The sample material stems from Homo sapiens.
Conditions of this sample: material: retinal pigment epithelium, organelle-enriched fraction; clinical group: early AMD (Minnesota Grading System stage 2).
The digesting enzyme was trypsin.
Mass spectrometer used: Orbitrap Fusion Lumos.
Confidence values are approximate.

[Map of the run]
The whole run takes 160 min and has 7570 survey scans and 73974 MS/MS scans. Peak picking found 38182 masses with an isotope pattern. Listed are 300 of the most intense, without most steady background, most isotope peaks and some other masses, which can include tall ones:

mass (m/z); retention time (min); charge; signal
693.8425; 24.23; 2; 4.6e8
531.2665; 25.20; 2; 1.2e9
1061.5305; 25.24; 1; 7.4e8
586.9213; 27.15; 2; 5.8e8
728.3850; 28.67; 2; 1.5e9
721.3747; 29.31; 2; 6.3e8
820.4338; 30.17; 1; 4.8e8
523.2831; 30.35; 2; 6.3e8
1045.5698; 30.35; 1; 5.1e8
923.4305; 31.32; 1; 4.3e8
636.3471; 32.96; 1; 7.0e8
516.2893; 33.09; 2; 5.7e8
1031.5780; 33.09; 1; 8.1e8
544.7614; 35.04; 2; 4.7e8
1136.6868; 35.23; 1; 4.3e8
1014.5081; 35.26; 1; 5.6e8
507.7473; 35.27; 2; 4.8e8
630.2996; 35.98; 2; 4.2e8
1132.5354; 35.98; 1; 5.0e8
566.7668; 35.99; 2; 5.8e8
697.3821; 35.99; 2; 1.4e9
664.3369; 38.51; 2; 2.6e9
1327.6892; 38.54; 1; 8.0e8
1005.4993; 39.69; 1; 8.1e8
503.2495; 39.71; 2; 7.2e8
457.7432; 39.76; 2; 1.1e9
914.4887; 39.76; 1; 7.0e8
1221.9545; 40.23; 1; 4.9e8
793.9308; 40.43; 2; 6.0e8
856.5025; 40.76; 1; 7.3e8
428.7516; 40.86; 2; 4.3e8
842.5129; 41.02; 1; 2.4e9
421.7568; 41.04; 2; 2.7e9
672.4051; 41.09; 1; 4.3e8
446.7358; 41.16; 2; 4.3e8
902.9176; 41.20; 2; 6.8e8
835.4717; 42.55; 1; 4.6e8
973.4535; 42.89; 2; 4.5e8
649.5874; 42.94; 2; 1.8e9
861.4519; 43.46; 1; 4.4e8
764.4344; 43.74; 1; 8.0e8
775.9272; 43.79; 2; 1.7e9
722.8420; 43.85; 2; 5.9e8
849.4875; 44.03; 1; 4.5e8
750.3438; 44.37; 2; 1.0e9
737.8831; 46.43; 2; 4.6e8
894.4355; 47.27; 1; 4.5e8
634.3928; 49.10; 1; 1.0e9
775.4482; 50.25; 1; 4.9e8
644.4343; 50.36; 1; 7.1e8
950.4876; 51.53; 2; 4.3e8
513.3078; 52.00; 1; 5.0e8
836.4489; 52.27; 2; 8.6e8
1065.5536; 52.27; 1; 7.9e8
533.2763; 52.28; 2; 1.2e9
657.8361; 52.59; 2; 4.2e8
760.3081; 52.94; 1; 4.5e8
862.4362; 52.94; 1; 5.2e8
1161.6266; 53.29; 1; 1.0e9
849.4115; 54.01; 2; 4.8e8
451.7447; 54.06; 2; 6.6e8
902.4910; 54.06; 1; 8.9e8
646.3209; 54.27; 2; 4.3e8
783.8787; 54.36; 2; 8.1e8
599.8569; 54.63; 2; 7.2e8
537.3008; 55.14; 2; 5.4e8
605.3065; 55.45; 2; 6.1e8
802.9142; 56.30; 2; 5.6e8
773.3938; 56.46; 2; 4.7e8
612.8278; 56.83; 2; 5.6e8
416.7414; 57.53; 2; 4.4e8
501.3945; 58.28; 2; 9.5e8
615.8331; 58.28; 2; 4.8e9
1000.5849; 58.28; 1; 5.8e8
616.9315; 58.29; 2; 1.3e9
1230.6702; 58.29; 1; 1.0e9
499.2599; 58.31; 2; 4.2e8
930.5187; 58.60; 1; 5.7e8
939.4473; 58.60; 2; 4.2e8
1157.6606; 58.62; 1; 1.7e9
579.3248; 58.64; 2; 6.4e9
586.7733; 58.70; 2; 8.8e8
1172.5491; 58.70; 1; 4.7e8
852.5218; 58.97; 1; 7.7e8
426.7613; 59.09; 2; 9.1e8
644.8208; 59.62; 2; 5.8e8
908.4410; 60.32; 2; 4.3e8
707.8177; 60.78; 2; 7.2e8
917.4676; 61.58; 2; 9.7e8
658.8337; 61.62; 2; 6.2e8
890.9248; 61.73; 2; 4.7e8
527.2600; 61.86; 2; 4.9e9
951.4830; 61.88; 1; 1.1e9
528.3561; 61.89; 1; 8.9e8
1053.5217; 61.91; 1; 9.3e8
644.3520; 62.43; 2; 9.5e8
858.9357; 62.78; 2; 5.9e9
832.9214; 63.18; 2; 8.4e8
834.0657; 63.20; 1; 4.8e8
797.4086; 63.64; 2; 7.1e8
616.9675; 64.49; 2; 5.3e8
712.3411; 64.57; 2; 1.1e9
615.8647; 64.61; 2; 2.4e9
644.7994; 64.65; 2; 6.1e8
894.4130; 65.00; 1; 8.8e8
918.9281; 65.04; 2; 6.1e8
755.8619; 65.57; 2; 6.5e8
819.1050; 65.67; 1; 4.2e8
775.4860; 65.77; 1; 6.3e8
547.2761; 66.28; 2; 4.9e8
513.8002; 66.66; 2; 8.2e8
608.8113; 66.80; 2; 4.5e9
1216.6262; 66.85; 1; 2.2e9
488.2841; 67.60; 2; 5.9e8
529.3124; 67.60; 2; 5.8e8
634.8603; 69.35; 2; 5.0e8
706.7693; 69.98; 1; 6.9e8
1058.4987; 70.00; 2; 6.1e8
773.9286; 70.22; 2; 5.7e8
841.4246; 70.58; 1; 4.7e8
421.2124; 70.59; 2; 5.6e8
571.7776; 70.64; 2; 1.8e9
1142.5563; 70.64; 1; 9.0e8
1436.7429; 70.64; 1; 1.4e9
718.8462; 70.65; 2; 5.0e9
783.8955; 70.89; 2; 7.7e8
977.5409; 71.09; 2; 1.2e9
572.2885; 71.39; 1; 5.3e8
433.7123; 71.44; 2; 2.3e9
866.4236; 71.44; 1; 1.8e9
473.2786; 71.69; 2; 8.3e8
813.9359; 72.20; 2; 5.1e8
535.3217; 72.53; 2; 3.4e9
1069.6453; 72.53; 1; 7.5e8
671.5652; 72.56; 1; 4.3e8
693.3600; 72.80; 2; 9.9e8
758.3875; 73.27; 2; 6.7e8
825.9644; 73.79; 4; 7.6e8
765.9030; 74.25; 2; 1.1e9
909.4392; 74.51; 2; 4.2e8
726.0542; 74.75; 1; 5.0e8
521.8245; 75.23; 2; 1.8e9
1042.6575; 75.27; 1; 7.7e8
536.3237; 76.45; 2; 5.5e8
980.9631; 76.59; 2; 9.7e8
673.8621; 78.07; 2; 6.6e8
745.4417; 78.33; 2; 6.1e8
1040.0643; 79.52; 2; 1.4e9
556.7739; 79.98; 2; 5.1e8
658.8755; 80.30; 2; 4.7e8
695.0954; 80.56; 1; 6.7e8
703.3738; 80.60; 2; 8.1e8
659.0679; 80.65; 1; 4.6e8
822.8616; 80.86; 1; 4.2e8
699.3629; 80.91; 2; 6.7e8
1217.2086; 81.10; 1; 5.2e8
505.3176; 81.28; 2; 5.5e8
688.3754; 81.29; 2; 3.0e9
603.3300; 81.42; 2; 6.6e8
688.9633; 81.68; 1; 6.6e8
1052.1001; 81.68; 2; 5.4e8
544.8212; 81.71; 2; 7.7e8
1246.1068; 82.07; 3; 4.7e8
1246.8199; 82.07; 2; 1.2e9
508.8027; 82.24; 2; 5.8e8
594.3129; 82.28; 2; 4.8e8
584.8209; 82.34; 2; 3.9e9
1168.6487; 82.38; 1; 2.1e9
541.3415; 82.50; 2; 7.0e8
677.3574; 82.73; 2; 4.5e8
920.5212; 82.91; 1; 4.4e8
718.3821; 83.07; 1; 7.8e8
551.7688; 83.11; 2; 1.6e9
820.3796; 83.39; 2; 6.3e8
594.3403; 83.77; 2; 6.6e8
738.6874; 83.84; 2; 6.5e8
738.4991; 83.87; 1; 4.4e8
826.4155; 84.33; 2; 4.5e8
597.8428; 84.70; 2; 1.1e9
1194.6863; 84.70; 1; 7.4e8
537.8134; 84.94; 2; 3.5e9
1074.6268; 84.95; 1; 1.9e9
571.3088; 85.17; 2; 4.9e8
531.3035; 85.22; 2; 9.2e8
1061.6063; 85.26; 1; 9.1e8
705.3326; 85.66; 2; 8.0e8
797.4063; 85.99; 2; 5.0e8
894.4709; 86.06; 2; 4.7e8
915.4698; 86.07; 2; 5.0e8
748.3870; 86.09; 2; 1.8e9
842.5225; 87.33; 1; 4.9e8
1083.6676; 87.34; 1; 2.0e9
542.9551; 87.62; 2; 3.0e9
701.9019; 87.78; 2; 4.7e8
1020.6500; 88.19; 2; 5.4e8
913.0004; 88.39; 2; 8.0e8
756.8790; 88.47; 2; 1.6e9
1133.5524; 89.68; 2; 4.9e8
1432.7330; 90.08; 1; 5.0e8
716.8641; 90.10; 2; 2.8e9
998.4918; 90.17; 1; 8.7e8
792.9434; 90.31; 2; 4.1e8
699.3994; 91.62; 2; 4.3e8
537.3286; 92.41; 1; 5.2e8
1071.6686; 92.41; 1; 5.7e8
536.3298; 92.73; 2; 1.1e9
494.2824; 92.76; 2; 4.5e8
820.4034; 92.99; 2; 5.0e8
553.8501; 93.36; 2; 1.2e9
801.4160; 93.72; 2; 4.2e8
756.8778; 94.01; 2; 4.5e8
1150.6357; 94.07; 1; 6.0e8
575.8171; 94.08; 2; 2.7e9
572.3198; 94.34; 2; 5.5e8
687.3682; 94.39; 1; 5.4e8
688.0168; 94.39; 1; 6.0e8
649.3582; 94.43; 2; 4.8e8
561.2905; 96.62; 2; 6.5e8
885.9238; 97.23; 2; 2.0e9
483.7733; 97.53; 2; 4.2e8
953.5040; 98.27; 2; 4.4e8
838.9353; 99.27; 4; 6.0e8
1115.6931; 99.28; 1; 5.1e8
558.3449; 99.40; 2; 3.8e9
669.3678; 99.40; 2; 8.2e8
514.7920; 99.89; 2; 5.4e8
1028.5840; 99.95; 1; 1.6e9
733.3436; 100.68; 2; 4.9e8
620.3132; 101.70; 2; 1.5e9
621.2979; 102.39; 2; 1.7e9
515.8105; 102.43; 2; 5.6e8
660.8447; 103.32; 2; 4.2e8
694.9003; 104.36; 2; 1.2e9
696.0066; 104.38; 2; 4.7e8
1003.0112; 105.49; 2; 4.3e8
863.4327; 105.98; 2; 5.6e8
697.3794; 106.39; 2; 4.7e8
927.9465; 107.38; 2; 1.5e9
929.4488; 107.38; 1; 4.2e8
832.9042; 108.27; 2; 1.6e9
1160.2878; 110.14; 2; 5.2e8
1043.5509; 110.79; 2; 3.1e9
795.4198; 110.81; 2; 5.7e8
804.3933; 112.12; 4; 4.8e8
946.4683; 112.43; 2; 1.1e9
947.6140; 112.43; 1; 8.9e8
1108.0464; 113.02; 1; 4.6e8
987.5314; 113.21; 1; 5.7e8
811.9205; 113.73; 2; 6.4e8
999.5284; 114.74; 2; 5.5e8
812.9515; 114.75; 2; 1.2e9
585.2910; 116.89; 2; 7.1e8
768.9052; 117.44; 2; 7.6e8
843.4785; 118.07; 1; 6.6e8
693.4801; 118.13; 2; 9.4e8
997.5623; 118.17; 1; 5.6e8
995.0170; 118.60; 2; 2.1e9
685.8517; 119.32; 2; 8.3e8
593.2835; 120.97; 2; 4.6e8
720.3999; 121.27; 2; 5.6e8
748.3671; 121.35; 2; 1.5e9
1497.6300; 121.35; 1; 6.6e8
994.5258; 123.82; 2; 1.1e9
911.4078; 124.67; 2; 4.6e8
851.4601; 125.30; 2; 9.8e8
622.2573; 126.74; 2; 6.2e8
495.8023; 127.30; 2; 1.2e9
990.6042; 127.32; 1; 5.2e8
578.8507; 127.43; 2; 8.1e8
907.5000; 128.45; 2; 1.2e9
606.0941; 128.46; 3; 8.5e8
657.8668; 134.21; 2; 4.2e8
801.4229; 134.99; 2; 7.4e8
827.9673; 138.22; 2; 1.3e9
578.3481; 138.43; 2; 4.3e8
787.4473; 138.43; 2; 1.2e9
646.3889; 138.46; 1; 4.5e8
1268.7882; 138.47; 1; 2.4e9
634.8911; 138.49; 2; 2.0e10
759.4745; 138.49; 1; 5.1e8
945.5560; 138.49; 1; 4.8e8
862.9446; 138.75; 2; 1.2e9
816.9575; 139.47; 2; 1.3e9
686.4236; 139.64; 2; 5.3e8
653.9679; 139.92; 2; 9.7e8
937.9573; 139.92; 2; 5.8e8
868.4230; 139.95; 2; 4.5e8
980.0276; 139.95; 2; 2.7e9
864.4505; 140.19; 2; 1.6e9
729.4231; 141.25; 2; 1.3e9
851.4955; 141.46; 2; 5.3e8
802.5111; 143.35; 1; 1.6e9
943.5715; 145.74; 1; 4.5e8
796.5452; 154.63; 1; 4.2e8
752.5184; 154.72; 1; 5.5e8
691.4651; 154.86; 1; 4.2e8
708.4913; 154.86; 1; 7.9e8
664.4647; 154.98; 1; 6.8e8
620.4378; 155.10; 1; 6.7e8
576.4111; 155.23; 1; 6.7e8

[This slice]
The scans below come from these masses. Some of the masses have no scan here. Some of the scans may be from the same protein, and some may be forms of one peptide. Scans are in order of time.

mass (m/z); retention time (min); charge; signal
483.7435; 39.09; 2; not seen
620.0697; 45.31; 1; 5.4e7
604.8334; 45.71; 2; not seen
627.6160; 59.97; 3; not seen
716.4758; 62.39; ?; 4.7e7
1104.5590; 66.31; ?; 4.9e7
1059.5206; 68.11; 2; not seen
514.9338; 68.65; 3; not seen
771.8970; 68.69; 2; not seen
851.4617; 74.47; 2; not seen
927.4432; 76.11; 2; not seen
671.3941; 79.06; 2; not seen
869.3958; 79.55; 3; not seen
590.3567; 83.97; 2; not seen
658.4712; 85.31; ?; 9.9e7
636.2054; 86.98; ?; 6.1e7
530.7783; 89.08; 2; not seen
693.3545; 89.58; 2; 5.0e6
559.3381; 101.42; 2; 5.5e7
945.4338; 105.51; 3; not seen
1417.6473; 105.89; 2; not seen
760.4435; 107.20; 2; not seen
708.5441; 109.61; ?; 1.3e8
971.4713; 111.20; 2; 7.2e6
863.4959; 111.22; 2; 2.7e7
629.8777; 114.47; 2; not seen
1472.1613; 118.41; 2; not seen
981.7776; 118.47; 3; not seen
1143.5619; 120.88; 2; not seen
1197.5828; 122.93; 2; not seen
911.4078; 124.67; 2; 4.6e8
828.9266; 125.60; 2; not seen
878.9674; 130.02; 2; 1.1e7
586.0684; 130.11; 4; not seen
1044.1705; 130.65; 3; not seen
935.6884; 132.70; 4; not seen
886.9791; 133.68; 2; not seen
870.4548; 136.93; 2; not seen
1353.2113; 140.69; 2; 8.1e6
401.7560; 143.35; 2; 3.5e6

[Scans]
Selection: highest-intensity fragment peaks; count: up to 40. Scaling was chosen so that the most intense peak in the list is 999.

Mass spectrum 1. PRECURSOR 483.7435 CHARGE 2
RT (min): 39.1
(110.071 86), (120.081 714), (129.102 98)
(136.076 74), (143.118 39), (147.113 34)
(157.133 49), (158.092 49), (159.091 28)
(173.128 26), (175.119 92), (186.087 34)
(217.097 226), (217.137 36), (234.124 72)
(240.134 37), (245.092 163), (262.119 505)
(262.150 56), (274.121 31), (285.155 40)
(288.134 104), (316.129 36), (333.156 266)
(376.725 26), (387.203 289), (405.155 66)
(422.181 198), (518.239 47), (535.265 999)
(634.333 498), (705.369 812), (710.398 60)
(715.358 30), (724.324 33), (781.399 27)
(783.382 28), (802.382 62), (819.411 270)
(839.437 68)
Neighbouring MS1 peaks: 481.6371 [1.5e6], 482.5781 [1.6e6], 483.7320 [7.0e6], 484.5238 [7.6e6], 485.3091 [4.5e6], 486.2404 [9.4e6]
Interpretation: FNAVLC(cam)SR [99%]
Protein: Annexin A11 (ANXA11, P50995)
Explained peaks:
y4 535.27
y6 705.37
immonium F 120.08
b2 262.12
y5 634.33
y7 819.41
b3 333.16
y3 422.18
b2-17 245.09
y1 175.12
a2 234.12
y3-17 405.16
y7-17 802.38
y2 262.15
y1-17 158.09
y4-17 518.24
int(NAV) 285.16
b3-17 316.13
int(NA) 186.09
int(LC(cam)) 274.12

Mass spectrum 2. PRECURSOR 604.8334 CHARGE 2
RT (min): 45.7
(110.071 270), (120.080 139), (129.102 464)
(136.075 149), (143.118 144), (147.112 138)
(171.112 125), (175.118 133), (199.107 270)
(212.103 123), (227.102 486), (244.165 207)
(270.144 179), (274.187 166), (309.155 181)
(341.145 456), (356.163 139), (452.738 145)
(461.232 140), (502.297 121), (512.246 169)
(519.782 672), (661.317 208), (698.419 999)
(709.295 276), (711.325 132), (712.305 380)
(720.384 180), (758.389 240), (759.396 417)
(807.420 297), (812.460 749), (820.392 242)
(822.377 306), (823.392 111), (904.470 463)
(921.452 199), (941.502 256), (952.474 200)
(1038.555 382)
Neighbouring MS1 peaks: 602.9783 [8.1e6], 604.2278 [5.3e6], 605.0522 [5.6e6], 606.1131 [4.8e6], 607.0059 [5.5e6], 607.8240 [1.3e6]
Interpretation: VAPENPVVEVR [99%]
Protein: Cell adhesion molecule 4 (CADM4, Q8NFZ8)
Explained peaks:
y6 698.42
y7 812.46
y9^2 519.78
int(PEN) 341.15
y9 1038.56
y8 941.50
y2 274.19
a2 143.12
y1 175.12
b2 171.11
y4 502.30

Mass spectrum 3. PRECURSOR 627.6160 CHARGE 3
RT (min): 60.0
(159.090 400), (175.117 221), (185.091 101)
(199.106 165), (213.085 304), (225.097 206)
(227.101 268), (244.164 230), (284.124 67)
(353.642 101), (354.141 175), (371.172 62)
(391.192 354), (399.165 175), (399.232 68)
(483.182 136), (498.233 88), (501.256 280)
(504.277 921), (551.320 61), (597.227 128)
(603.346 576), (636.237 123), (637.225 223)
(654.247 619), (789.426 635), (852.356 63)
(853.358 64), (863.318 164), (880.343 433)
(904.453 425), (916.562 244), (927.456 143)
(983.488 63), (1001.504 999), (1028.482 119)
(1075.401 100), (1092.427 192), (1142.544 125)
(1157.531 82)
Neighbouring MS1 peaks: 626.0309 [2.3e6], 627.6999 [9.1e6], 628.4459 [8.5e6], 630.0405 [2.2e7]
Interpretation: SHEENGPEPDWVLSER [99%]
Protein: Reticulocalbin-1 (RCN1, Q15293)
Explained peaks:
y8 1001.50
y4 504.28
y6 789.43
b6 654.25
y5 603.35
b8 880.34
y7 904.45
immonium W 159.09
y3 391.19
int(PD) 213.09
y8^2 501.26
int(PE) 227.10
b6-17 637.23
y1 175.12
b2 225.10
b10 1092.43
int(PDW) 399.17
b3 354.14
int(PE-28) 199.11
b8-17 863.32
b4 483.18
b5 597.23
b6-18 636.24
int(PD-28) 185.09
b10-17 1075.40
int(PDWV) 498.23
int(GPE) 284.12
y8-18 983.49

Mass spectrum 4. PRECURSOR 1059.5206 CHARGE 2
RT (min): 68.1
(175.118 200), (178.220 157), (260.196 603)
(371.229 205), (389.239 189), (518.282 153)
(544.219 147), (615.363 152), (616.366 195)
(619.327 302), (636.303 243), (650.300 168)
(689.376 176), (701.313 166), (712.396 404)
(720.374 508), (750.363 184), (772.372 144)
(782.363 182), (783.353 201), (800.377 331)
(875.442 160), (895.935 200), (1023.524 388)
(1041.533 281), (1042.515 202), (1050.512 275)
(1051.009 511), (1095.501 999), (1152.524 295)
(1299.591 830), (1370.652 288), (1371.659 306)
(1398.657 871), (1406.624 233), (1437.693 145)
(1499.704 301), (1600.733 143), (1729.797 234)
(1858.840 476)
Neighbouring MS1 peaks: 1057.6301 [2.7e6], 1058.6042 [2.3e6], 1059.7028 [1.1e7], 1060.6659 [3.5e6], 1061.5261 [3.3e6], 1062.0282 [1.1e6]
Interpretation: IVDRIDND(-h2o)GDGFVTTEELK [45%] or IVDRIDNDGD(-h2o)GFVTTEELK [45%]
These differ only in where the modification sits.
Protein: Reticulocalbin-1 (RCN1, Q15293)
Explained peaks for the first candidate:
b10 1095.50
b13 1398.66
b12 1299.59
y2 260.20
precursor-17^2 1051.01
y6 720.37
b17 1858.84
b6 712.40
y9 1023.52
y5 619.33
b14 1499.70
b11 1152.52
precursor-18^2 1050.51
b16 1729.80
y3-18 371.23
y16^2 895.94
y3 389.24
b14^2 750.36
b12^2 650.30
y4 518.28

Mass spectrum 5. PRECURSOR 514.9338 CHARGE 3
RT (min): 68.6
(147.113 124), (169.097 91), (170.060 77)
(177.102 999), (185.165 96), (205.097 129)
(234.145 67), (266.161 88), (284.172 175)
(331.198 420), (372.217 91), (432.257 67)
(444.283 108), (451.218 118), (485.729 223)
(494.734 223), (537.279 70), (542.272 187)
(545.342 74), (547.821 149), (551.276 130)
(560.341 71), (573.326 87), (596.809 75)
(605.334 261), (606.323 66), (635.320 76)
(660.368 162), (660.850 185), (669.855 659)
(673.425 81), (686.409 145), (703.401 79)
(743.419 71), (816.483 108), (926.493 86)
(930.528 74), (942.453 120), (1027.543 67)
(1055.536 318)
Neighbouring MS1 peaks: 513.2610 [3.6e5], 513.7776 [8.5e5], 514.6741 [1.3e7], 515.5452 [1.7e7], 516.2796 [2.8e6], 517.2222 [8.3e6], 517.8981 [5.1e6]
Interpretation: GFEDDRIEALLHK [90%]
Protein: Presequence protease, mitochondrial (PITRM1, Q5JRX3)
Explained peaks:
a2 177.10
y11^2 669.86
y10^2 605.33
y11-18^2 660.85
y2 284.17
y9^2 547.82
b2 205.10
y1 147.11
y2-18 266.16

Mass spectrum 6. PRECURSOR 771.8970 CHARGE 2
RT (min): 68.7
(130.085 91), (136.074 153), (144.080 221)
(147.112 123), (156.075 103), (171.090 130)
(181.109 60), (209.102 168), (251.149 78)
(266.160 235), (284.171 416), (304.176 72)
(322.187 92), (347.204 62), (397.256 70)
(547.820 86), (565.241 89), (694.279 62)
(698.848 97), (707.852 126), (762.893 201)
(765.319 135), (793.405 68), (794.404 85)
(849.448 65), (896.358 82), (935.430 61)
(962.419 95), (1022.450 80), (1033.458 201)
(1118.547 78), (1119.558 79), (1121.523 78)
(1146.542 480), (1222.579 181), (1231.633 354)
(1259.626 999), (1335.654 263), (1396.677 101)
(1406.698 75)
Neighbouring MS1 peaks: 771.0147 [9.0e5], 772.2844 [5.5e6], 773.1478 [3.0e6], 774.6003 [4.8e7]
Same neutral mass as scan 5, at another charge and at about the same time. Recurring here: that scan's y1, y2 and y9^2.
Interpretation: GFEDDRIEALLHK [99%]
Protein: Presequence protease, mitochondrial (PITRM1, Q5JRX3)
Explained peaks:
b11 1259.63
b10 1146.54
y2 284.17
a11 1231.63
y2-18 266.16
precursor-18^2 762.89
b9 1033.46
y1 147.11
b12 1396.68
b12^2 698.85
b8 962.42
y1-17 130.09
y9^2 547.82
a10 iso1 1119.56
int(LH) 251.15
a10 1118.55
y3 397.26
y6-17^2 347.20

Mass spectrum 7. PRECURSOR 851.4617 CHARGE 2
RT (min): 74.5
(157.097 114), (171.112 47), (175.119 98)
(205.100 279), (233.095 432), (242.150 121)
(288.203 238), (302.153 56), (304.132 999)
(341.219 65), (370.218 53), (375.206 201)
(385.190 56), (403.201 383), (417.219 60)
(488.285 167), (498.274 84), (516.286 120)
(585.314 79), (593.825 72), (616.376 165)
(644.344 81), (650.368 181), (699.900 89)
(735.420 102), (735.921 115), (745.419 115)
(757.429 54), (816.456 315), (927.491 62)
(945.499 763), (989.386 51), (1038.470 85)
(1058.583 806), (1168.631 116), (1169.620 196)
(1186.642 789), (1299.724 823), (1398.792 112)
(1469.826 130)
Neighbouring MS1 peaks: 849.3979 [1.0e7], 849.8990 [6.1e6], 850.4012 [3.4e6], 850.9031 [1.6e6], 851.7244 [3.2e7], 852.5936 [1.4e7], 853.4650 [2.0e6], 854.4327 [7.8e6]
Interpretation: TMAVLQIEAEKAELR [99%]
Protein: NADH dehydrogenase [ubiquinone] 1 beta subcomplex subunit 5, mitochondrial (NDUFB5, O43674)
Explained peaks:
b3 304.13
y11 1299.72
y9 1058.58
y10 1186.64
y8 945.50
b2 233.10
b4 403.20
y7 816.46
a2 205.10
y2 288.20
a4 375.21
y10-17 1169.62
y11^2 650.37
y4 488.29
y5 616.38
y13 1469.83
int(LQ) 242.15
b5 516.29
y10-18 1168.63
y13^2 iso1 735.92
y6 745.42
y12 1398.79
y13^2 735.42
y1 175.12
y12^2 699.90
b5-18 498.27
b6 644.34
y10-17^2 585.31
y10^2 593.83
int(VLQ) 341.22
y8-18 927.49
int(MAV) 302.15
b4-18 385.19
b7 757.43
int(AV) 171.11

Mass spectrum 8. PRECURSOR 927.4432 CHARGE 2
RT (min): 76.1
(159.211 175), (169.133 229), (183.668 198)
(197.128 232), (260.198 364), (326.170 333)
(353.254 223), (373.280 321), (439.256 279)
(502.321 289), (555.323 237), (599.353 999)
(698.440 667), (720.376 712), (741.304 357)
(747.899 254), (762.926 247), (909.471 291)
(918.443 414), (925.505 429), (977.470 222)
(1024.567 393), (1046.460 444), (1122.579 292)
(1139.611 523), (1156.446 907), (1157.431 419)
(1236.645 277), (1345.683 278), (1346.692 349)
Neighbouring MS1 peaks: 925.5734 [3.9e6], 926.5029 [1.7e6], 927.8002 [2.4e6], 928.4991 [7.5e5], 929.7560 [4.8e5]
Interpretation: IASC(cam)WNHDGDPVELLK [90%]
Protein: Presequence protease, mitochondrial (PITRM1, Q5JRX3)
Explained peaks:
b10 1156.45
y6 698.44
precursor-18^2 918.44
y2 260.20
b13^2 741.30
int(PVE) 326.17
y3 373.28
y10 1122.58
y4 502.32
int(PVEL) 439.26
y11 1236.65

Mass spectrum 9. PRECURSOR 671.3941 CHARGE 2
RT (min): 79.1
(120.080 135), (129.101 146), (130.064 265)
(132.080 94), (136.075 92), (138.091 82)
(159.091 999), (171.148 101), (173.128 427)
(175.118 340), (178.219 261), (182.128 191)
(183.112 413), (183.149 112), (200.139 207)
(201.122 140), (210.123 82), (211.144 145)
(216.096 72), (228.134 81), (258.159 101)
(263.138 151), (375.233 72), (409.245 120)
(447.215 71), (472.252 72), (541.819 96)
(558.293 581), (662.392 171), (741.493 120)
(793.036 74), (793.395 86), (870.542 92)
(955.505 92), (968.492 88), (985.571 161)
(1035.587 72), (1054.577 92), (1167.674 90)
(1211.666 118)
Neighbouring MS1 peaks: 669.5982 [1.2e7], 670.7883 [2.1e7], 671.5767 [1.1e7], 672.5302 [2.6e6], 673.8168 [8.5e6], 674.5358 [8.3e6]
Interpretation: ISRDELLQVLR [99%]
Protein: Calcineurin B homologous protein 1 (CHP1, Q99653)
Explained peaks:
a2 173.13
b2-18 183.11
y1 175.12
precursor-18^2 662.39
y8 985.57
b2 201.12
y6 741.49
y10-17 1211.67
y7 870.54
b9 1054.58
b8 955.51
b10 1167.67
b4 472.25

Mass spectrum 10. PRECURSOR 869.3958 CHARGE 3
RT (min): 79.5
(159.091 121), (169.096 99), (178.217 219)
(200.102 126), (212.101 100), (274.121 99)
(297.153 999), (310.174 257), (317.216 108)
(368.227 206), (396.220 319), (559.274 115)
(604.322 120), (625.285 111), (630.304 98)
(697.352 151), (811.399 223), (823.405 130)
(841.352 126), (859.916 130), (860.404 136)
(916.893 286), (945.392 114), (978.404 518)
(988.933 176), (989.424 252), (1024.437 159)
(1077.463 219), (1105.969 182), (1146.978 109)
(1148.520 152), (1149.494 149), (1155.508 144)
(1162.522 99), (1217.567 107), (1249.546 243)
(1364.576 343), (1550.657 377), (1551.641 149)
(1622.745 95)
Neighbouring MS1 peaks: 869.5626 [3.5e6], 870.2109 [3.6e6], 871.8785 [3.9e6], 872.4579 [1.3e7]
Interpretation: PAQVYASGPNAWDTAVHDASEEYK [99%]
Protein: Transmembrane protein 222 (TMEM222, Q9H0R3)
Explained peaks:
b3 297.15
y8 978.40
y13 1550.66
y12 1364.58
b4 396.22
y16^2 916.89
y2 310.17
y11 1249.55
y9 1077.46
a4 368.23
y20^2 1105.97
y18^2 988.93
y19^2 1024.44
y10 1148.52
y21^2 1155.51
int(AQ) 200.10
y7 841.35
immonium W 159.09
b5 559.27
y17^2 945.39
y11^2 625.29
y21-17^2 1146.98
int(PN) 212.10
b2 169.10

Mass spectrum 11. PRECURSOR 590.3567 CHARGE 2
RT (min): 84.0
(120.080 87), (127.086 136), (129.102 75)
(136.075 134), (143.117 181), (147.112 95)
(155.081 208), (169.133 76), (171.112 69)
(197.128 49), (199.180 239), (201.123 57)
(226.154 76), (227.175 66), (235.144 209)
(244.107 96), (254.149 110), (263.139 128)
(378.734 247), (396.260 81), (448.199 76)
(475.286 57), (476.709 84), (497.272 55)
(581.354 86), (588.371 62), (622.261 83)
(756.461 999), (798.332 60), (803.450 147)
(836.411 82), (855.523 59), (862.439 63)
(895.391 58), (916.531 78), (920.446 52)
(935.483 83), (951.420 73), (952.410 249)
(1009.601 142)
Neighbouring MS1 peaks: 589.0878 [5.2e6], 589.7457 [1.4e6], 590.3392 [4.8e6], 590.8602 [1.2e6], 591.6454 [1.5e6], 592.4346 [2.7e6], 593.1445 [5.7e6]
Interpretation: GIGPVPAISGALK [99%]
Protein: 3-ketoacyl-CoA thiolase, mitochondrial (ACAA2, P42765)
Explained peaks:
y8 756.46
y8^2 378.73
a2 143.12
y11 1009.60
int(GPV) 254.15
y1 147.11
precursor-18^2 581.35
y1-18 129.10
b2 171.11
y6 588.37
y9 855.52
y5 475.29
int(PAISGA) 497.27

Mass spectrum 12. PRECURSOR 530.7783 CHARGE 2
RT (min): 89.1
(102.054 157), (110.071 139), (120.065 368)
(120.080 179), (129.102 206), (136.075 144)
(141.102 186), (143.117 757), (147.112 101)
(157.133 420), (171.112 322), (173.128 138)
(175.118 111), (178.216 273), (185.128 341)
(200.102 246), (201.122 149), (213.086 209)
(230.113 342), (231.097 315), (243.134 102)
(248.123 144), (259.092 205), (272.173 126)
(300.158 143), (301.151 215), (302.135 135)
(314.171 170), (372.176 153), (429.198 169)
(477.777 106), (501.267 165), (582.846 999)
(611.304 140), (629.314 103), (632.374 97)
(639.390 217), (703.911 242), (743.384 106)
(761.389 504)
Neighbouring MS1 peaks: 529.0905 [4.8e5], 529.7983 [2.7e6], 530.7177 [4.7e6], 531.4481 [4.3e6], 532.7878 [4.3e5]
Interpretation: GLEELSLAQT [99%]
Protein: H(+)/Cl(-) exchange transporter 7 (CLCN7, P51798)
Explained peaks:
a2 143.12
y7 761.39
int(LA-28) 157.13
y1 120.07
y2-18 230.11
int(LA) 185.13
b2 171.11
y2-17 231.10
int(AQ) 200.10
y3-18 301.15
int(EE) 259.09
b4 429.20
y5-18 501.27
y1-18 102.05
int(LEE) 372.18
int(LS) 201.12
y2 248.12
b3 300.16
b6-18 611.30
int(LS-28) 173.13
y3-17 302.14
y7-18 743.38
b6 629.31
int(LE) 243.13

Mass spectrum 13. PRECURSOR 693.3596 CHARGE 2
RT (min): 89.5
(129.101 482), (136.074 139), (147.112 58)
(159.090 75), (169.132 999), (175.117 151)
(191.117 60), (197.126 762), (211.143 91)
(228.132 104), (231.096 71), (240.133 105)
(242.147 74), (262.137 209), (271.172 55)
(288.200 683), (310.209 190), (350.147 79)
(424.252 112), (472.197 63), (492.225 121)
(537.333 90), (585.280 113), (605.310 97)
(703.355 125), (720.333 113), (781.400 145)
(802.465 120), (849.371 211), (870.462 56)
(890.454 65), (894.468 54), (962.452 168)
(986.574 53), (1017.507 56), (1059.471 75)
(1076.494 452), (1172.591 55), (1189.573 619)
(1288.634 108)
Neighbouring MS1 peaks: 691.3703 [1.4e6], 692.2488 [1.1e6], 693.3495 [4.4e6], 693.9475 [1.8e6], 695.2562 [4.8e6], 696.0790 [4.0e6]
Interpretation: PVINIEDLTEKD [99%]
Protein: Guanine nucleotide-binding protein G(T) subunit gamma-T1 (GNGT1, P63211)
Explained peaks:
a2 169.13
b2 197.13
y10 1189.57
y9 1076.49
y7 849.37
y2 262.14
b3 310.21
y8 962.45
b7 781.40
y4 492.23
y6 720.33
b4 424.25
y11 1288.63
int(IN) 228.13
y5 605.31
b5 537.33
y9-17 1059.47
int(TE) 231.10
int(NIED) 472.20
b8 894.47

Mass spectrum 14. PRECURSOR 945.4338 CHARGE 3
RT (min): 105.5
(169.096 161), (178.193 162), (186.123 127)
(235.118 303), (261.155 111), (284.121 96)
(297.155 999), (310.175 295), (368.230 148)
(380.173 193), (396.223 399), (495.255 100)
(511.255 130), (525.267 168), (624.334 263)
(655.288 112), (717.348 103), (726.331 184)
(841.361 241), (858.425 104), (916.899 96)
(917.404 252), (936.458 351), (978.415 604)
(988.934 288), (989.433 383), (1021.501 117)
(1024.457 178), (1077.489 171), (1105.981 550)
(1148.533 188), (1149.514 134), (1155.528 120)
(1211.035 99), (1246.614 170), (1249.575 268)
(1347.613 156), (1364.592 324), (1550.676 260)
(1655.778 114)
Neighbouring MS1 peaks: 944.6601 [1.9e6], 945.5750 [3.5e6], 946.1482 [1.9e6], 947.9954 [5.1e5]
Compared with scan 10, this peptide measures about 228.11 Da heavier. The peaks in common include scan 10's y10, y12, y13, y16^2, y18^2, y19^2, y20^2 and y21^2. Moved by the same mass: that scan's b3 to 525.27 (b5 here), b4 to 624.33 (b6 here).
Interpretation: LDPAQVYASGPNAWDTAVHDASEEYK [99%]
Protein: Transmembrane protein 222 (TMEM222, Q9H0R3)
Explained peaks:
int(PAQ) 297.16
y8 978.42
y20^2 1105.98
int(PAQV) 396.22
y18^2 iso1 989.43
y12 1364.59
y2 310.18
y18^2 988.93
y11 1249.58
b6 624.33
y13 1550.68
y7 841.36
y10 1148.53
y6 726.33
y19^2 1024.46
y9 1077.49
b5 525.27
int(PA) 169.10
y21^2 1155.53
y5 655.29
b8 858.43
y22-17^2 1211.04
y16^2 916.90

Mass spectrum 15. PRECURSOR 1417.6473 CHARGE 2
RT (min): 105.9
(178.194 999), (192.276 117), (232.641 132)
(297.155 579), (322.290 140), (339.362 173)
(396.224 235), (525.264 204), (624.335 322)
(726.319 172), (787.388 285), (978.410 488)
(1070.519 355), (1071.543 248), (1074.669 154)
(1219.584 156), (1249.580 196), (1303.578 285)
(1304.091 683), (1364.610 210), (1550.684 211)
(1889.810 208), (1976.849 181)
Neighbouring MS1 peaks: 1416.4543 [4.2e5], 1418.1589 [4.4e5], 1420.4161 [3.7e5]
Same neutral mass as scan 14, at another charge and at about the same time. Shared peaks include that scan's b5, b6, y6, y8, y11, y12 and y13.
Interpretation: LDPAQVYASGPNAWDTAVHDASEEYK [90%]
Protein: Transmembrane protein 222 (TMEM222, Q9H0R3)
Explained peaks:
y24^2 iso1 1304.09
int(PAQ) 297.16
y8 978.41
b6 624.34
b7 787.39
y24^2 1303.58
int(PAQV) 396.22
y13 1550.68
y12 1364.61
y17 1889.81
b5 525.26
y11 1249.58
y18 1976.85
y6 726.32

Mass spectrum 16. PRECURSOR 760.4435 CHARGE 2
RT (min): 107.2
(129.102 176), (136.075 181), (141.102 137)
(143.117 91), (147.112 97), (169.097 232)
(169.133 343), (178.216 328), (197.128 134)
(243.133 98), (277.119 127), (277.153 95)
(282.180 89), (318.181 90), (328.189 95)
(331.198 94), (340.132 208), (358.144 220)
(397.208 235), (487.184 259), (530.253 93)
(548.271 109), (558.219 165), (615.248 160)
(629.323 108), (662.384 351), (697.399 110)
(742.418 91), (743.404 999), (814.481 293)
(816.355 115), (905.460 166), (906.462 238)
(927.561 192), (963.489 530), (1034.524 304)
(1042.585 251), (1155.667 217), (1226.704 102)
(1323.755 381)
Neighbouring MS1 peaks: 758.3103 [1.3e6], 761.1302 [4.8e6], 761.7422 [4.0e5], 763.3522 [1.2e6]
Interpretation: PVPALDLGQQLQLK [99%]
Protein: Isoform 10 of Protein CASP (CUX1, Q13948-10) (or a close relative)
Explained peaks:
y12 1323.76
y12^2 662.38
a2 169.13
y7 814.48
y9 1042.59
int(PALD) 397.21
y10 1155.67
y8 927.56
y1-18 129.10
b2 197.13
y11 1226.70
y1 147.11
int(PAL) 282.18

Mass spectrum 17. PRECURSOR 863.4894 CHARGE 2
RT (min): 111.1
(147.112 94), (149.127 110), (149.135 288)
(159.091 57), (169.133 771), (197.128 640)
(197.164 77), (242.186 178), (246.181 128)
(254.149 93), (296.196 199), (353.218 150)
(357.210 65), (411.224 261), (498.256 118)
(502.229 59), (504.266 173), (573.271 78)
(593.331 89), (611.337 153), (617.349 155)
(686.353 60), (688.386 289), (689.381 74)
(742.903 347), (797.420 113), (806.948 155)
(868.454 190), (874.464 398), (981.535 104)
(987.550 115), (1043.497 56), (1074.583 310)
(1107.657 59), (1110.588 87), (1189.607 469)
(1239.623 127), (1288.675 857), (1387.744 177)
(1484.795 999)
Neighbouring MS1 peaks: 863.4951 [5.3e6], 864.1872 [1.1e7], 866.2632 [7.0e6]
Interpretation: IKPVVDSLWALEEVK [99%]
Protein: Synaptic vesicle membrane protein VAT-1 homolog-like (VAT1L, Q9HCJ6)
Explained peaks:
y13 1484.80
y11 1288.68
int(PV-28) 169.13
int(PV) 197.13
y10 1189.61
y7 874.46
y13^2 742.90
y9 1074.58
y6 688.39
int(PVVD) 411.22
int(PVV) 296.20
b2 242.19
y12 1387.74
y4 504.27
y5 617.35
y14^2 806.95
int(PVVDSL) 611.34
y2 246.18
int(PVVDS) 498.26
y8 987.55
y1 147.11
y3-18 357.21
int(DSLW) 502.23
immonium W 159.09

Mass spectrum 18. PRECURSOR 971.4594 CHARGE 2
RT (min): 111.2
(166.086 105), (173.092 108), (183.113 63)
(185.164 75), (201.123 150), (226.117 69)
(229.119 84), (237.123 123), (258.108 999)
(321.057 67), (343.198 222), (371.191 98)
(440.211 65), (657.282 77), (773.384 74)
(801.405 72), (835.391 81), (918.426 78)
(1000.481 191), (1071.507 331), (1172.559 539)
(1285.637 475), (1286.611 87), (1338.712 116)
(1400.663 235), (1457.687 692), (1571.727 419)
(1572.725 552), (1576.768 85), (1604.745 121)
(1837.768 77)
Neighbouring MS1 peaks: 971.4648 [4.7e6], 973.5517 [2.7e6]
Interpretation: AADLNGDLTATREEFTAF [99%]
Protein: Reticulocalbin-1 (RCN1, Q15293)
Explained peaks:
b3 258.11
b14 1457.69
y14 iso1 1572.73
y10 1172.56
y11 1285.64
y14 1571.73
y9 1071.51
y12 1400.66
a4 343.20
int(DL-28) 201.12
y2 237.12
b15 1604.75
int(TA) 173.09
y1 166.09
b4 371.19
int(DL) 229.12
b7 657.28

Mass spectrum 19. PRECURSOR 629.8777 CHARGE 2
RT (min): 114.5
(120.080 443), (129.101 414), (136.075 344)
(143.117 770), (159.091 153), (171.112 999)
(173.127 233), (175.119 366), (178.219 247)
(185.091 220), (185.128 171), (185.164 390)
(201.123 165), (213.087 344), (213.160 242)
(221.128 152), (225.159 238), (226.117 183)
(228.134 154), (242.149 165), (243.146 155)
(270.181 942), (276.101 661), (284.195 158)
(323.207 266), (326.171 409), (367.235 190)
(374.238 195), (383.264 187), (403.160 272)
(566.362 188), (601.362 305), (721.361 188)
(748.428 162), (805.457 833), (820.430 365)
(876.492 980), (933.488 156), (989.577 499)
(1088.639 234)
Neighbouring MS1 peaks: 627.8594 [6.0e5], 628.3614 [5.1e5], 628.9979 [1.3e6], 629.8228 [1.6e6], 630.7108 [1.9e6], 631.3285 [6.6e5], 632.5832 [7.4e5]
Interpretation: AVVLAGFGGLNKL [99%]
Protein: Synaptic vesicle membrane protein VAT-1 homolog-like (VAT1L, Q9HCJ6)
Explained peaks:
b2 171.11
y9 876.49
b3 270.18
y8 805.46
a2 143.12
y10 989.58
immonium F 120.08
int(VL-28) 185.16
y6 601.36
int(VL) 213.16
y11 1088.64
y3 374.24
b4 383.26
int(LA) 185.13
int(LAG) 242.15
y7 748.43
int(VLA) 284.20
int(NK) 243.15
int(LN) 228.13

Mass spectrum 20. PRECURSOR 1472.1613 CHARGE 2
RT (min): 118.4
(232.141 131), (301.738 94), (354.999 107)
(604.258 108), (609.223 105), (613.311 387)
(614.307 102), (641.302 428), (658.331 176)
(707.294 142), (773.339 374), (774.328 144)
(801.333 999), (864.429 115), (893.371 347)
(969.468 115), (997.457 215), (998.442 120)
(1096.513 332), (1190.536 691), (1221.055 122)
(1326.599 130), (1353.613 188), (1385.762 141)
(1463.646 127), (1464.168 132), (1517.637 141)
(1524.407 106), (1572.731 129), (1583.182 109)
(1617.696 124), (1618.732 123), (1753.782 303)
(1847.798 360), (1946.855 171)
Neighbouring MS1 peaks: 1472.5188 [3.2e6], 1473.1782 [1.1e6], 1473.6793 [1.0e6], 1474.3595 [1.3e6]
Interpretation: FLQDHC(cam)PVVTETYYPTVWC(cam)WEGR [90%]
Protein: Phospholipase ABHD3 (ABHD3, Q8WU67)
Explained peaks:
b6 801.33
y9 1190.54
b5 641.30
a5 613.31
a6 773.34
y14 1847.80
y6 893.37
b9 1096.51
b14 1753.78
b8 997.46
y10 1353.61
y15 1946.86
y5 707.29
y2 232.14
b11 1326.60
b13-18 1572.73
precursor-17^2 1463.65
y12 1617.70

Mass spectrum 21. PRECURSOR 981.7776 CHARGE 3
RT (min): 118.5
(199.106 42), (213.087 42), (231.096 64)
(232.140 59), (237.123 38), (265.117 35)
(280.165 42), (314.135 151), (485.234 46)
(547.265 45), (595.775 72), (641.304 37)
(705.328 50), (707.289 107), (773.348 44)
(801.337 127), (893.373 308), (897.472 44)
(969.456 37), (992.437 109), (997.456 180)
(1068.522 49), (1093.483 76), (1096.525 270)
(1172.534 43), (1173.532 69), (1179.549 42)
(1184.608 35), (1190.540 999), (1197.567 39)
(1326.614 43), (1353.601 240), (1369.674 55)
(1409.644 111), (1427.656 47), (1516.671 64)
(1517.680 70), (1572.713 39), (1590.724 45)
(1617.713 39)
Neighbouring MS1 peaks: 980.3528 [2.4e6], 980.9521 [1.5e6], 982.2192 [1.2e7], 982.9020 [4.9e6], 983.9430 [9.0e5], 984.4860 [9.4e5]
The same neutral mass as scan 20, in a different charge state and at about the same time. Recurring here: scan 20's b9, b11, y2, y5, y6, y9, y10 and y12.
Interpretation: FLQDHC(cam)PVVTETYYPTVWC(cam)WEGR [99%]
Protein: Phospholipase ABHD3 (ABHD3, Q8WU67)
Explained peaks:
y9 1190.54
y6 893.37
b9 1096.53
y10 1353.60
b8 997.46
b6 801.34
b12-18 1409.64
y7 992.44
y5 707.29
y8 1093.48
y9^2 595.78
y11 iso1 1517.68
y11 1516.67
int(TE) 231.10
y2 232.14
b12-18^2 705.33
a9 1068.52
b12 1427.66
b13 1590.72
y4 547.27
b11 1326.61
y9-18 1172.53
int(PT) 199.11
int(TE-18) 213.09
b10-18 1179.55
b10 1197.57
b13-18 1572.71
y12 1617.71
int(TY-28) 237.12
a8 969.46
b5 641.30
int(TY) 265.12

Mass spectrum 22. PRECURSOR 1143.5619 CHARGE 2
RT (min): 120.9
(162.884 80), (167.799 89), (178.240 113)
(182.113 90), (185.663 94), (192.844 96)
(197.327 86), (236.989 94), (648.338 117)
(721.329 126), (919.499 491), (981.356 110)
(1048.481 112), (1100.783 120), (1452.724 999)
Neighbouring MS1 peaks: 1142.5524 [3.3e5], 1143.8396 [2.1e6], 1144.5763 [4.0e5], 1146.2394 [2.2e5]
Interpretation: FGSSVAGDIPTGFMPPQVPEPR [60%]
Protein: Sulfate anion transporter 1 (SLC26A1, Q9H2B4), if the peptide is right
Explained peaks:
y13 1452.72
y8 919.50
b8 721.33
int(PPQVPE) 648.34

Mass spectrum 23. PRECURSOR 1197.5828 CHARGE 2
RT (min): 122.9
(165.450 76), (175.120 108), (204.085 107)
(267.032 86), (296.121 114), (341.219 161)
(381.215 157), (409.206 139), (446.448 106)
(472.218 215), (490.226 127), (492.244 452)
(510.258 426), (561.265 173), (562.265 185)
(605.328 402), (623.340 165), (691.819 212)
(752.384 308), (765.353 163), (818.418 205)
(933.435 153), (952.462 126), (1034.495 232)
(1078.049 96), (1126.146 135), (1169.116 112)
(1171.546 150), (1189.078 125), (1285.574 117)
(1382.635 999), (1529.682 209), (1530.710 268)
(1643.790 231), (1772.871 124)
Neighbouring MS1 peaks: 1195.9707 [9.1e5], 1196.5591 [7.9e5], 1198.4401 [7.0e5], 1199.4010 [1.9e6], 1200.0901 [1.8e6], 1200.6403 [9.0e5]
Interpretation: (pyro)-QPSLTLELFPNHTDNLNSSQR [99%]
Protein: Ral GTPase-activating protein subunit beta (RALGAPB, Q86X10)
Explained peaks:
y12 1382.64
b5-18 492.24
b5 510.26
b6-18 605.33
b7 752.38
y9 1034.50
y12^2 691.82
y13 1529.68
y7 818.42
b6 623.34
y13^2 765.35
a4 381.22
y8 933.44
y10 1171.55
b4 409.21
precursor-17^2 1189.08
y11 1285.57
b3 296.12
y1 175.12

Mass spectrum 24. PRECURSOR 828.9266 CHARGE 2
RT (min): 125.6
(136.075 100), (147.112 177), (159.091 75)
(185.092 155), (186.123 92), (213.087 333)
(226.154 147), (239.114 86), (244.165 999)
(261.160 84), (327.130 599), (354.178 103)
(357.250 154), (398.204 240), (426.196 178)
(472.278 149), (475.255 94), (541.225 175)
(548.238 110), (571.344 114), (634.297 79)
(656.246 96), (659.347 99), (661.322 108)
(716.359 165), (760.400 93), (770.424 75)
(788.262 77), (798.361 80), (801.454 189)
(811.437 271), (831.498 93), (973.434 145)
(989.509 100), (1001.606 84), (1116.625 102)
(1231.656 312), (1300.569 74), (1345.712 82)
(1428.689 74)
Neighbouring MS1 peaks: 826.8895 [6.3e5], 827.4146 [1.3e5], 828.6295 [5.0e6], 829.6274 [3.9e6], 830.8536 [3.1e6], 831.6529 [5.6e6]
Interpretation: PDNVDDGLFIVDIPK [99%]
Protein: Transport and Golgi organization protein 1 homolog (MIA3, Q5JRA6)
Explained peaks:
y2 244.17
b3 327.13
b2 213.09
y11 1231.66
a4 398.20
b4 426.20
y1 147.11
b5 541.23
a2 185.09
y3 357.25
y4 472.28
y2-18 226.15
b9 973.43
y5 571.34
y10 1116.63
b6 656.25
int(FIVD) 475.26
y7 831.50
y9 1001.61
int(LF) 261.16

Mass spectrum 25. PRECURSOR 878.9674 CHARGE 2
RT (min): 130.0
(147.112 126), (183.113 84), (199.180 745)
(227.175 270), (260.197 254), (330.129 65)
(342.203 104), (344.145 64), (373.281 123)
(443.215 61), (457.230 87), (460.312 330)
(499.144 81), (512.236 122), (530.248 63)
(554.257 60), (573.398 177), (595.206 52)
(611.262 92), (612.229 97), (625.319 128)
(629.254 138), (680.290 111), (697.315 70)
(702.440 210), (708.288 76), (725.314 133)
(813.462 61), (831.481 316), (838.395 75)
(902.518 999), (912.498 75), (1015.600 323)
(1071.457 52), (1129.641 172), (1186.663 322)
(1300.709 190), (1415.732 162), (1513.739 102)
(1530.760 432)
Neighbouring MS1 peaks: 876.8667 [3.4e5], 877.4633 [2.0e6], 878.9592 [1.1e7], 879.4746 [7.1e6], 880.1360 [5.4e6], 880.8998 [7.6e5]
Interpretation: LLDDNGNIAEELSILK [99%]
Protein: Selenoprotein F (SELENOF, O60613)
Explained peaks:
y8 902.52
a2 199.18
y14 1530.76
y4 460.31
y9 1015.60
y11 1186.66
y7 831.48
b2 227.18
y2 260.20
y6 702.44
y12 1300.71
y5 573.40
y10 1129.64
y13 1415.73
b7-17 725.31
y1 147.11
y3 373.28
b3 342.20
y14-17 1513.74
b6-17 611.26
b4 457.23
b8-17 838.40
int(AEE) 330.13
int(LDD) 344.15
int(IAEE) 443.22
y7-18 813.46

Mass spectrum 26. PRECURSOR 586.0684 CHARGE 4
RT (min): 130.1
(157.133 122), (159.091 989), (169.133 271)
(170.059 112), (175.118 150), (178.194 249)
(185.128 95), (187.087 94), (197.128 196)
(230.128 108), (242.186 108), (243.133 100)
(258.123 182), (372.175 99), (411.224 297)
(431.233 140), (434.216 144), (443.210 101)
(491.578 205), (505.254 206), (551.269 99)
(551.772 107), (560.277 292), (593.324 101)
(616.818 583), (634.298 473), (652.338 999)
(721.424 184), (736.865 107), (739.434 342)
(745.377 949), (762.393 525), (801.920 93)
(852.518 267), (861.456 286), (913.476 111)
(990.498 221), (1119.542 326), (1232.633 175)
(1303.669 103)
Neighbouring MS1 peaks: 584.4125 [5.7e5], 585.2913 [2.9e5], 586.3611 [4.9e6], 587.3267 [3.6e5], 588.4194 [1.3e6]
Relative to scan 17, the neutral mass is about 615.28 Da heavier. The peaks in common include scan 17's b2. Moved by the same mass: that scan's y1 to 762.39 (y6 here), y2 to 861.46 (y7 here), y4 to 1119.54 (y9 here), y5 to 1232.63 (y10 here), y6 to 1303.67 (y11 here).
Interpretation: IKPVVDSLWALEEVKEAMQR [99%]
Protein: Synaptic vesicle membrane protein VAT-1 homolog-like (VAT1L, Q9HCJ6)
Explained peaks:
y11^2 652.34
immonium W 159.09
y12^2 745.38
y10^2 616.82
y6 762.39
y5 634.30
b7 739.43
y9 1119.54
int(PVVD) 411.22
y9^2 560.28
y7 861.46
int(PV-28) 169.13
b8 852.52
y8 990.50
y4 505.25
int(PV) 197.13
b7-18 721.42
int(WA) 258.12
y10 1232.63
y1 175.12
y3 434.22
y7^2 431.23
int(AL-28) 157.13
b2 242.19
int(WA-28) 230.13
y9-18^2 iso1 551.77
y12-17^2 736.87
y11 1303.67
int(ALEE) 443.21
int(LE) 243.13
y9-18^2 551.27
int(LEE) 372.18
int(AL) 185.13
y13^2 801.92

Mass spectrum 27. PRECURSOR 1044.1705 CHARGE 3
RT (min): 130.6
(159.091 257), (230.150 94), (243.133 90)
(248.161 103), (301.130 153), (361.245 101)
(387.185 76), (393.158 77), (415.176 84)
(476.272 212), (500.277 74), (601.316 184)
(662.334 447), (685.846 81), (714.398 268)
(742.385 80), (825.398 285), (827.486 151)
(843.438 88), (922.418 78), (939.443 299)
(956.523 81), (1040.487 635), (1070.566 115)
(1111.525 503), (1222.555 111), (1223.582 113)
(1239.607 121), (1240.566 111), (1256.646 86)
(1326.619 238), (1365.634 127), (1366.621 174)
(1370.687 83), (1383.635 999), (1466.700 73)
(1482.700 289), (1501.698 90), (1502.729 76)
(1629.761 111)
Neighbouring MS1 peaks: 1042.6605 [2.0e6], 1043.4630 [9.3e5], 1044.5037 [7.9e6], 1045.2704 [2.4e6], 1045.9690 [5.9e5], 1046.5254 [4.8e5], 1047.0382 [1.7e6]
Interpretation: LTKEEILENWNMFVGSQATNYGEDLTK [99%]
Protein: Reticulocalbin-1 (RCN1, Q15293)
Explained peaks:
y13 1383.64
y9 1040.49
y10 1111.53
y6 662.33
y8 939.44
y14 1482.70
y7 825.40
b6 714.40
immonium W 159.09
y12 1326.62
y4 476.27
b5 601.32
y13-17 1366.62
int(NW) 301.13
b7 827.49
y13-18 1365.63
y11 1239.61
b9 1070.57
y11-17 1222.56
y15 1629.76
y2 248.16
y3 361.25
y2-18 230.15
int(EI) 243.13
b10 1256.65
b11 1370.69
b11^2 685.85
b8 956.52
y8-17 922.42
int(NMF) 393.16
int(KEE) 387.19

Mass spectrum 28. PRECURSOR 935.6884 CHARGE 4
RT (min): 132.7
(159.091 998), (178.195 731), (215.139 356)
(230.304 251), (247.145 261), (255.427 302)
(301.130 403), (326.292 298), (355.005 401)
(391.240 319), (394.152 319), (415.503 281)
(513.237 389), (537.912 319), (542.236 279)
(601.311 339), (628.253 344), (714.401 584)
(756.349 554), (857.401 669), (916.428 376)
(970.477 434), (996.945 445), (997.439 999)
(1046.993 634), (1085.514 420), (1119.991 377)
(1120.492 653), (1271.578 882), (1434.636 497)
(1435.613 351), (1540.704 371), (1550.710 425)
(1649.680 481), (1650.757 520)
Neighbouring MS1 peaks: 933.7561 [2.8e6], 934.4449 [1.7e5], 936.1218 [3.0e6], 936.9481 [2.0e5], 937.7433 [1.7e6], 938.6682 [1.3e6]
Compared with scan 27, this peptide measures about 609.23 Da heavier. Recurring here: that scan's b5 and b6. Moved by the same mass: that scan's y2 to 857.40 (y7 here), y3 to 970.48 (y8 here), y4 to 1085.51 (y9 here), y6 to 1271.58 (y11 here), y7 to 1434.64 (y12 here).
Interpretation: LTKEEILENWNMFVGSQATNYGEDLTKN(deam)HDEL [85%]
Protein: Reticulocalbin-1 (RCN1, Q15293)
Explained peaks:
y18^2 iso1 997.44
immonium W 159.09
y11 1271.58
y7 857.40
y20^2 iso1 1120.49
b6 714.40
y6 756.35
y12 1434.64
y18^2 996.95
y8 970.48
y9 1085.51
int(NW) 301.13
y4 513.24
y20^2 1119.99
b2 215.14
y5 628.25
b5 601.31
int(FV) 247.15

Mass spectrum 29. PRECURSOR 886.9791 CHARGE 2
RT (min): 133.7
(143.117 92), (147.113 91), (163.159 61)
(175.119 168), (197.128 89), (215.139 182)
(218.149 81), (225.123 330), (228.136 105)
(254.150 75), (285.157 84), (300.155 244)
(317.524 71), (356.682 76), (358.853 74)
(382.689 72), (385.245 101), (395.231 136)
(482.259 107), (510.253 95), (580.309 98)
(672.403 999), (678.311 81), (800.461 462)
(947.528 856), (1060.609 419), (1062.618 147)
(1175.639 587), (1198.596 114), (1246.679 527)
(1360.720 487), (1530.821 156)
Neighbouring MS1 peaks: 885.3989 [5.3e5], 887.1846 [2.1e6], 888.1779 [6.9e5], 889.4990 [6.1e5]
Interpretation: ELGLNADLFQPTSLVR [99%]
Protein: E3 ubiquitin-protein ligase HECTD3 (HECTD3, Q5T447)
Explained peaks:
y6 672.40
y8 947.53
y10 1175.64
y11 1246.68
y12 1360.72
y7 800.46
y9 1060.61
b2-18 225.12
b3 300.16
a2 215.14
y1 175.12
y14 1530.82
b4-18 395.23
b6-18 580.31
b5-17 510.25
int(GLN) 285.16

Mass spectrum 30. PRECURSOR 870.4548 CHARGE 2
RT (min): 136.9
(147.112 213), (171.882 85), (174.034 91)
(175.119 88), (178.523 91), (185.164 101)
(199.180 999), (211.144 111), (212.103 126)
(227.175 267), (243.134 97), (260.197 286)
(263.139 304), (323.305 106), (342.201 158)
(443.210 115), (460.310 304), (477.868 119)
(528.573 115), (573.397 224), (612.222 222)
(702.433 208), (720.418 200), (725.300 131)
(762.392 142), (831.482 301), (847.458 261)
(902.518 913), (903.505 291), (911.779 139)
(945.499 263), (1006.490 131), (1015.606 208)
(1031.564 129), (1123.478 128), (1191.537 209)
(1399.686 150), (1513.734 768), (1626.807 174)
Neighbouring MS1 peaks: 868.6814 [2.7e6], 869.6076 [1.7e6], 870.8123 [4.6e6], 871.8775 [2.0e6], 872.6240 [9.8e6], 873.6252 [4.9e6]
Interpretation: LLDDN(-nh3)GNIAEELSILK [35%] or LLDDNGN(-nh3)IAEELSILK [35%]
These differ only in where the modification sits.
Protein: Selenoprotein F (SELENOF, O60613), if the peptide is right
Explained peaks for the first candidate:
a2 199.18
y8 902.52
y14 1513.73
y4 460.31
y7 831.48
y2 260.20
b2 227.18
y5 573.40
y1 147.11
y6 702.43
y9 1015.61
y15 1626.81
b3 342.20
int(IAEE) 443.21
int(EL) 243.13

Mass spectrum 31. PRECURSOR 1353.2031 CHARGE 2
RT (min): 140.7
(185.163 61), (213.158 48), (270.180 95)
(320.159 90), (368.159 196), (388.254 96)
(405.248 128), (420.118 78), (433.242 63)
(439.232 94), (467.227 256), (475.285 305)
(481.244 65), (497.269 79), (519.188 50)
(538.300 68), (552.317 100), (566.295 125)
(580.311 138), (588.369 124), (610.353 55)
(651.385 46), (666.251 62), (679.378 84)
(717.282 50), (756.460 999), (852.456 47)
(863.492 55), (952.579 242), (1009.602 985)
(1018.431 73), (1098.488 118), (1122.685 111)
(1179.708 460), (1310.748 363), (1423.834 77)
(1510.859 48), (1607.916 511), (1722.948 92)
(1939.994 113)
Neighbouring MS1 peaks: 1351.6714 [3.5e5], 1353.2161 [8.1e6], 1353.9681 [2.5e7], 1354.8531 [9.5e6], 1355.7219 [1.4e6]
Compared with scan 11, the neutral mass is about 1525.69 Da heavier. The peaks in common include scan 11's y5, y6, y8 and y11.
Interpretation: IVGYFVSGC(cam)DPSIMGIGPVPAISGALK [99%]
Protein: 3-ketoacyl-CoA thiolase, mitochondrial (ACAA2, P42765)
Explained peaks:
y8 756.46
y11 1009.60
y17 1607.92
y13 1179.71
y14 1310.75
y5 475.29
int(VGYF) 467.23
y10 952.58
int(GYF) 368.16
b5 580.31
a4 405.25
y6 588.37
b10 1098.49
y20 1939.99
y12 1122.69
a5 552.32
y4 388.25
b3 270.18
y18 1722.95
int(VGY) 320.16
b6 679.38
int(PAISGA) 497.27
int(SGC(cam)D) 420.12
y15 1423.83
b4 433.24
a2 185.16
y16 1510.86
b2 213.16
a6 651.39

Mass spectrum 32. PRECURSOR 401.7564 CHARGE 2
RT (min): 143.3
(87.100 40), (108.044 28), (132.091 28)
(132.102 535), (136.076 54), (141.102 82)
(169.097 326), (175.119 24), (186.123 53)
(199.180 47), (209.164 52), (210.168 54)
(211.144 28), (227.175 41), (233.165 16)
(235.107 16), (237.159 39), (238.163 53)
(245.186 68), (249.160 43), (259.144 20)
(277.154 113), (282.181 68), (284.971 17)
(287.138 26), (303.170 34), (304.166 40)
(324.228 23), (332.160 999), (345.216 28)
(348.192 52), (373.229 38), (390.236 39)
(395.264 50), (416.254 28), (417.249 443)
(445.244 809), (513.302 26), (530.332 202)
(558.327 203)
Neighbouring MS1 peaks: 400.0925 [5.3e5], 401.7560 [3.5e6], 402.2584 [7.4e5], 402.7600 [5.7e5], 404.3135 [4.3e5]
Interpretation: FIPSLLI [80%]
Protein: H(+)/Cl(-) exchange transporter 7 (CLCN7, P51798) (or a close relative), if the peptide is right
Explained peaks:
b4 445.24
y1 132.10
a4 417.25
b5 558.33
a5 530.33
y2 245.19
y2-18 227.18
a2 233.17

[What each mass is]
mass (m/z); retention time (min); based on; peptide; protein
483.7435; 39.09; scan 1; FNAVLC(cam)SR; ANXA11
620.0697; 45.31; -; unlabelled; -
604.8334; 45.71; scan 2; VAPENPVVEVR; CADM4
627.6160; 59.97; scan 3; SHEENGPEPDWVLSER; RCN1
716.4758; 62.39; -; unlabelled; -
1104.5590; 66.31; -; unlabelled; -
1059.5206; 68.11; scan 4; IVDRIDND(-h2o)GDGFVTTEELK (site uncertain); RCN1
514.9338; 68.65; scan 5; GFEDDRIEALLHK; PITRM1
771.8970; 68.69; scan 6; GFEDDRIEALLHK; PITRM1
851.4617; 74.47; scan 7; TMAVLQIEAEKAELR; NDUFB5
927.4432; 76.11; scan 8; IASC(cam)WNHDGDPVELLK; PITRM1
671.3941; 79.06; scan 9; ISRDELLQVLR; CHP1
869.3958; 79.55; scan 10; PAQVYASGPNAWDTAVHDASEEYK; TMEM222
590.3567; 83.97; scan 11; GIGPVPAISGALK; ACAA2
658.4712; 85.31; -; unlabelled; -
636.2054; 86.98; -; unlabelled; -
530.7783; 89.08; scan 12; GLEELSLAQT; CLCN7
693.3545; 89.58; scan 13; PVINIEDLTEKD; GNGT1
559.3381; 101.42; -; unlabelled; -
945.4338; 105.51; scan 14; LDPAQVYASGPNAWDTAVHDASEEYK; TMEM222
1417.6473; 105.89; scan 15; LDPAQVYASGPNAWDTAVHDASEEYK; TMEM222
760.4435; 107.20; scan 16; PVPALDLGQQLQLK; CUX1 (or a close relative)
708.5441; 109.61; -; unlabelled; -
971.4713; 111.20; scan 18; AADLNGDLTATREEFTAF; RCN1
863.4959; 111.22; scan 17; IKPVVDSLWALEEVK; VAT1L
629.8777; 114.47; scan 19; AVVLAGFGGLNKL; VAT1L
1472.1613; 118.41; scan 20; FLQDHC(cam)PVVTETYYPTVWC(cam)WEGR; ABHD3
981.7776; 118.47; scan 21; FLQDHC(cam)PVVTETYYPTVWC(cam)WEGR; ABHD3
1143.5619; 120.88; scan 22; FGSSVAGDIPTGFMPPQVPEPR (uncertain); SLC26A1, if the peptide is right
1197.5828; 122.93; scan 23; (pyro)-QPSLTLELFPNHTDNLNSSQR; RALGAPB
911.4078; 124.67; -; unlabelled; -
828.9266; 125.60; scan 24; PDNVDDGLFIVDIPK; MIA3
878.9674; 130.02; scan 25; LLDDNGNIAEELSILK; SELENOF
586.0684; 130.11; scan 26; IKPVVDSLWALEEVKEAMQR; VAT1L
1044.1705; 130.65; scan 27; LTKEEILENWNMFVGSQATNYGEDLTK; RCN1
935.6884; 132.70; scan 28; LTKEEILENWNMFVGSQATNYGEDLTKN(deam)HDEL; RCN1
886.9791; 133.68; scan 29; ELGLNADLFQPTSLVR; HECTD3
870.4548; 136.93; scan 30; LLDDN(-nh3)GNIAEELSILK (only a guess); SELENOF, if the peptide is right
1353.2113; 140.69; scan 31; IVGYFVSGC(cam)DPSIMGIGPVPAISGALK; ACAA2
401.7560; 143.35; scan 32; FIPSLLI (uncertain); CLCN7 (or a close relative), if the peptide is right

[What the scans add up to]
- Scans 3, 4, 18, 27 and 28: 5 peptides of Reticulocalbin-1 (RCN1, Q15293). These scans cover residues 87-105, 177-194, 234-249 and 300-331 of its 331 residues.
- Scans 5, 6 and 8: 2 peptides of Presequence protease, mitochondrial (PITRM1, Q5JRX3). These scans cover residues 419-431 and 451-466 of its 1037 residues.
- Scans 10, 14 and 15: 2 peptides of Transmembrane protein 222 (TMEM222, Q9H0R3). These scans cover residues 108-133 of its 208 residues.
- Scans 11 and 31: 2 peptides of 3-ketoacyl-CoA thiolase, mitochondrial (ACAA2, P42765). These scans cover residues 279-305 of its 397 residues.
- Scans 17, 19 and 26: 3 peptides of Synaptic vesicle membrane protein VAT-1 homolog-like (VAT1L, Q9HCJ6). These scans cover residues 44-56 and 347-366 of its 419 residues.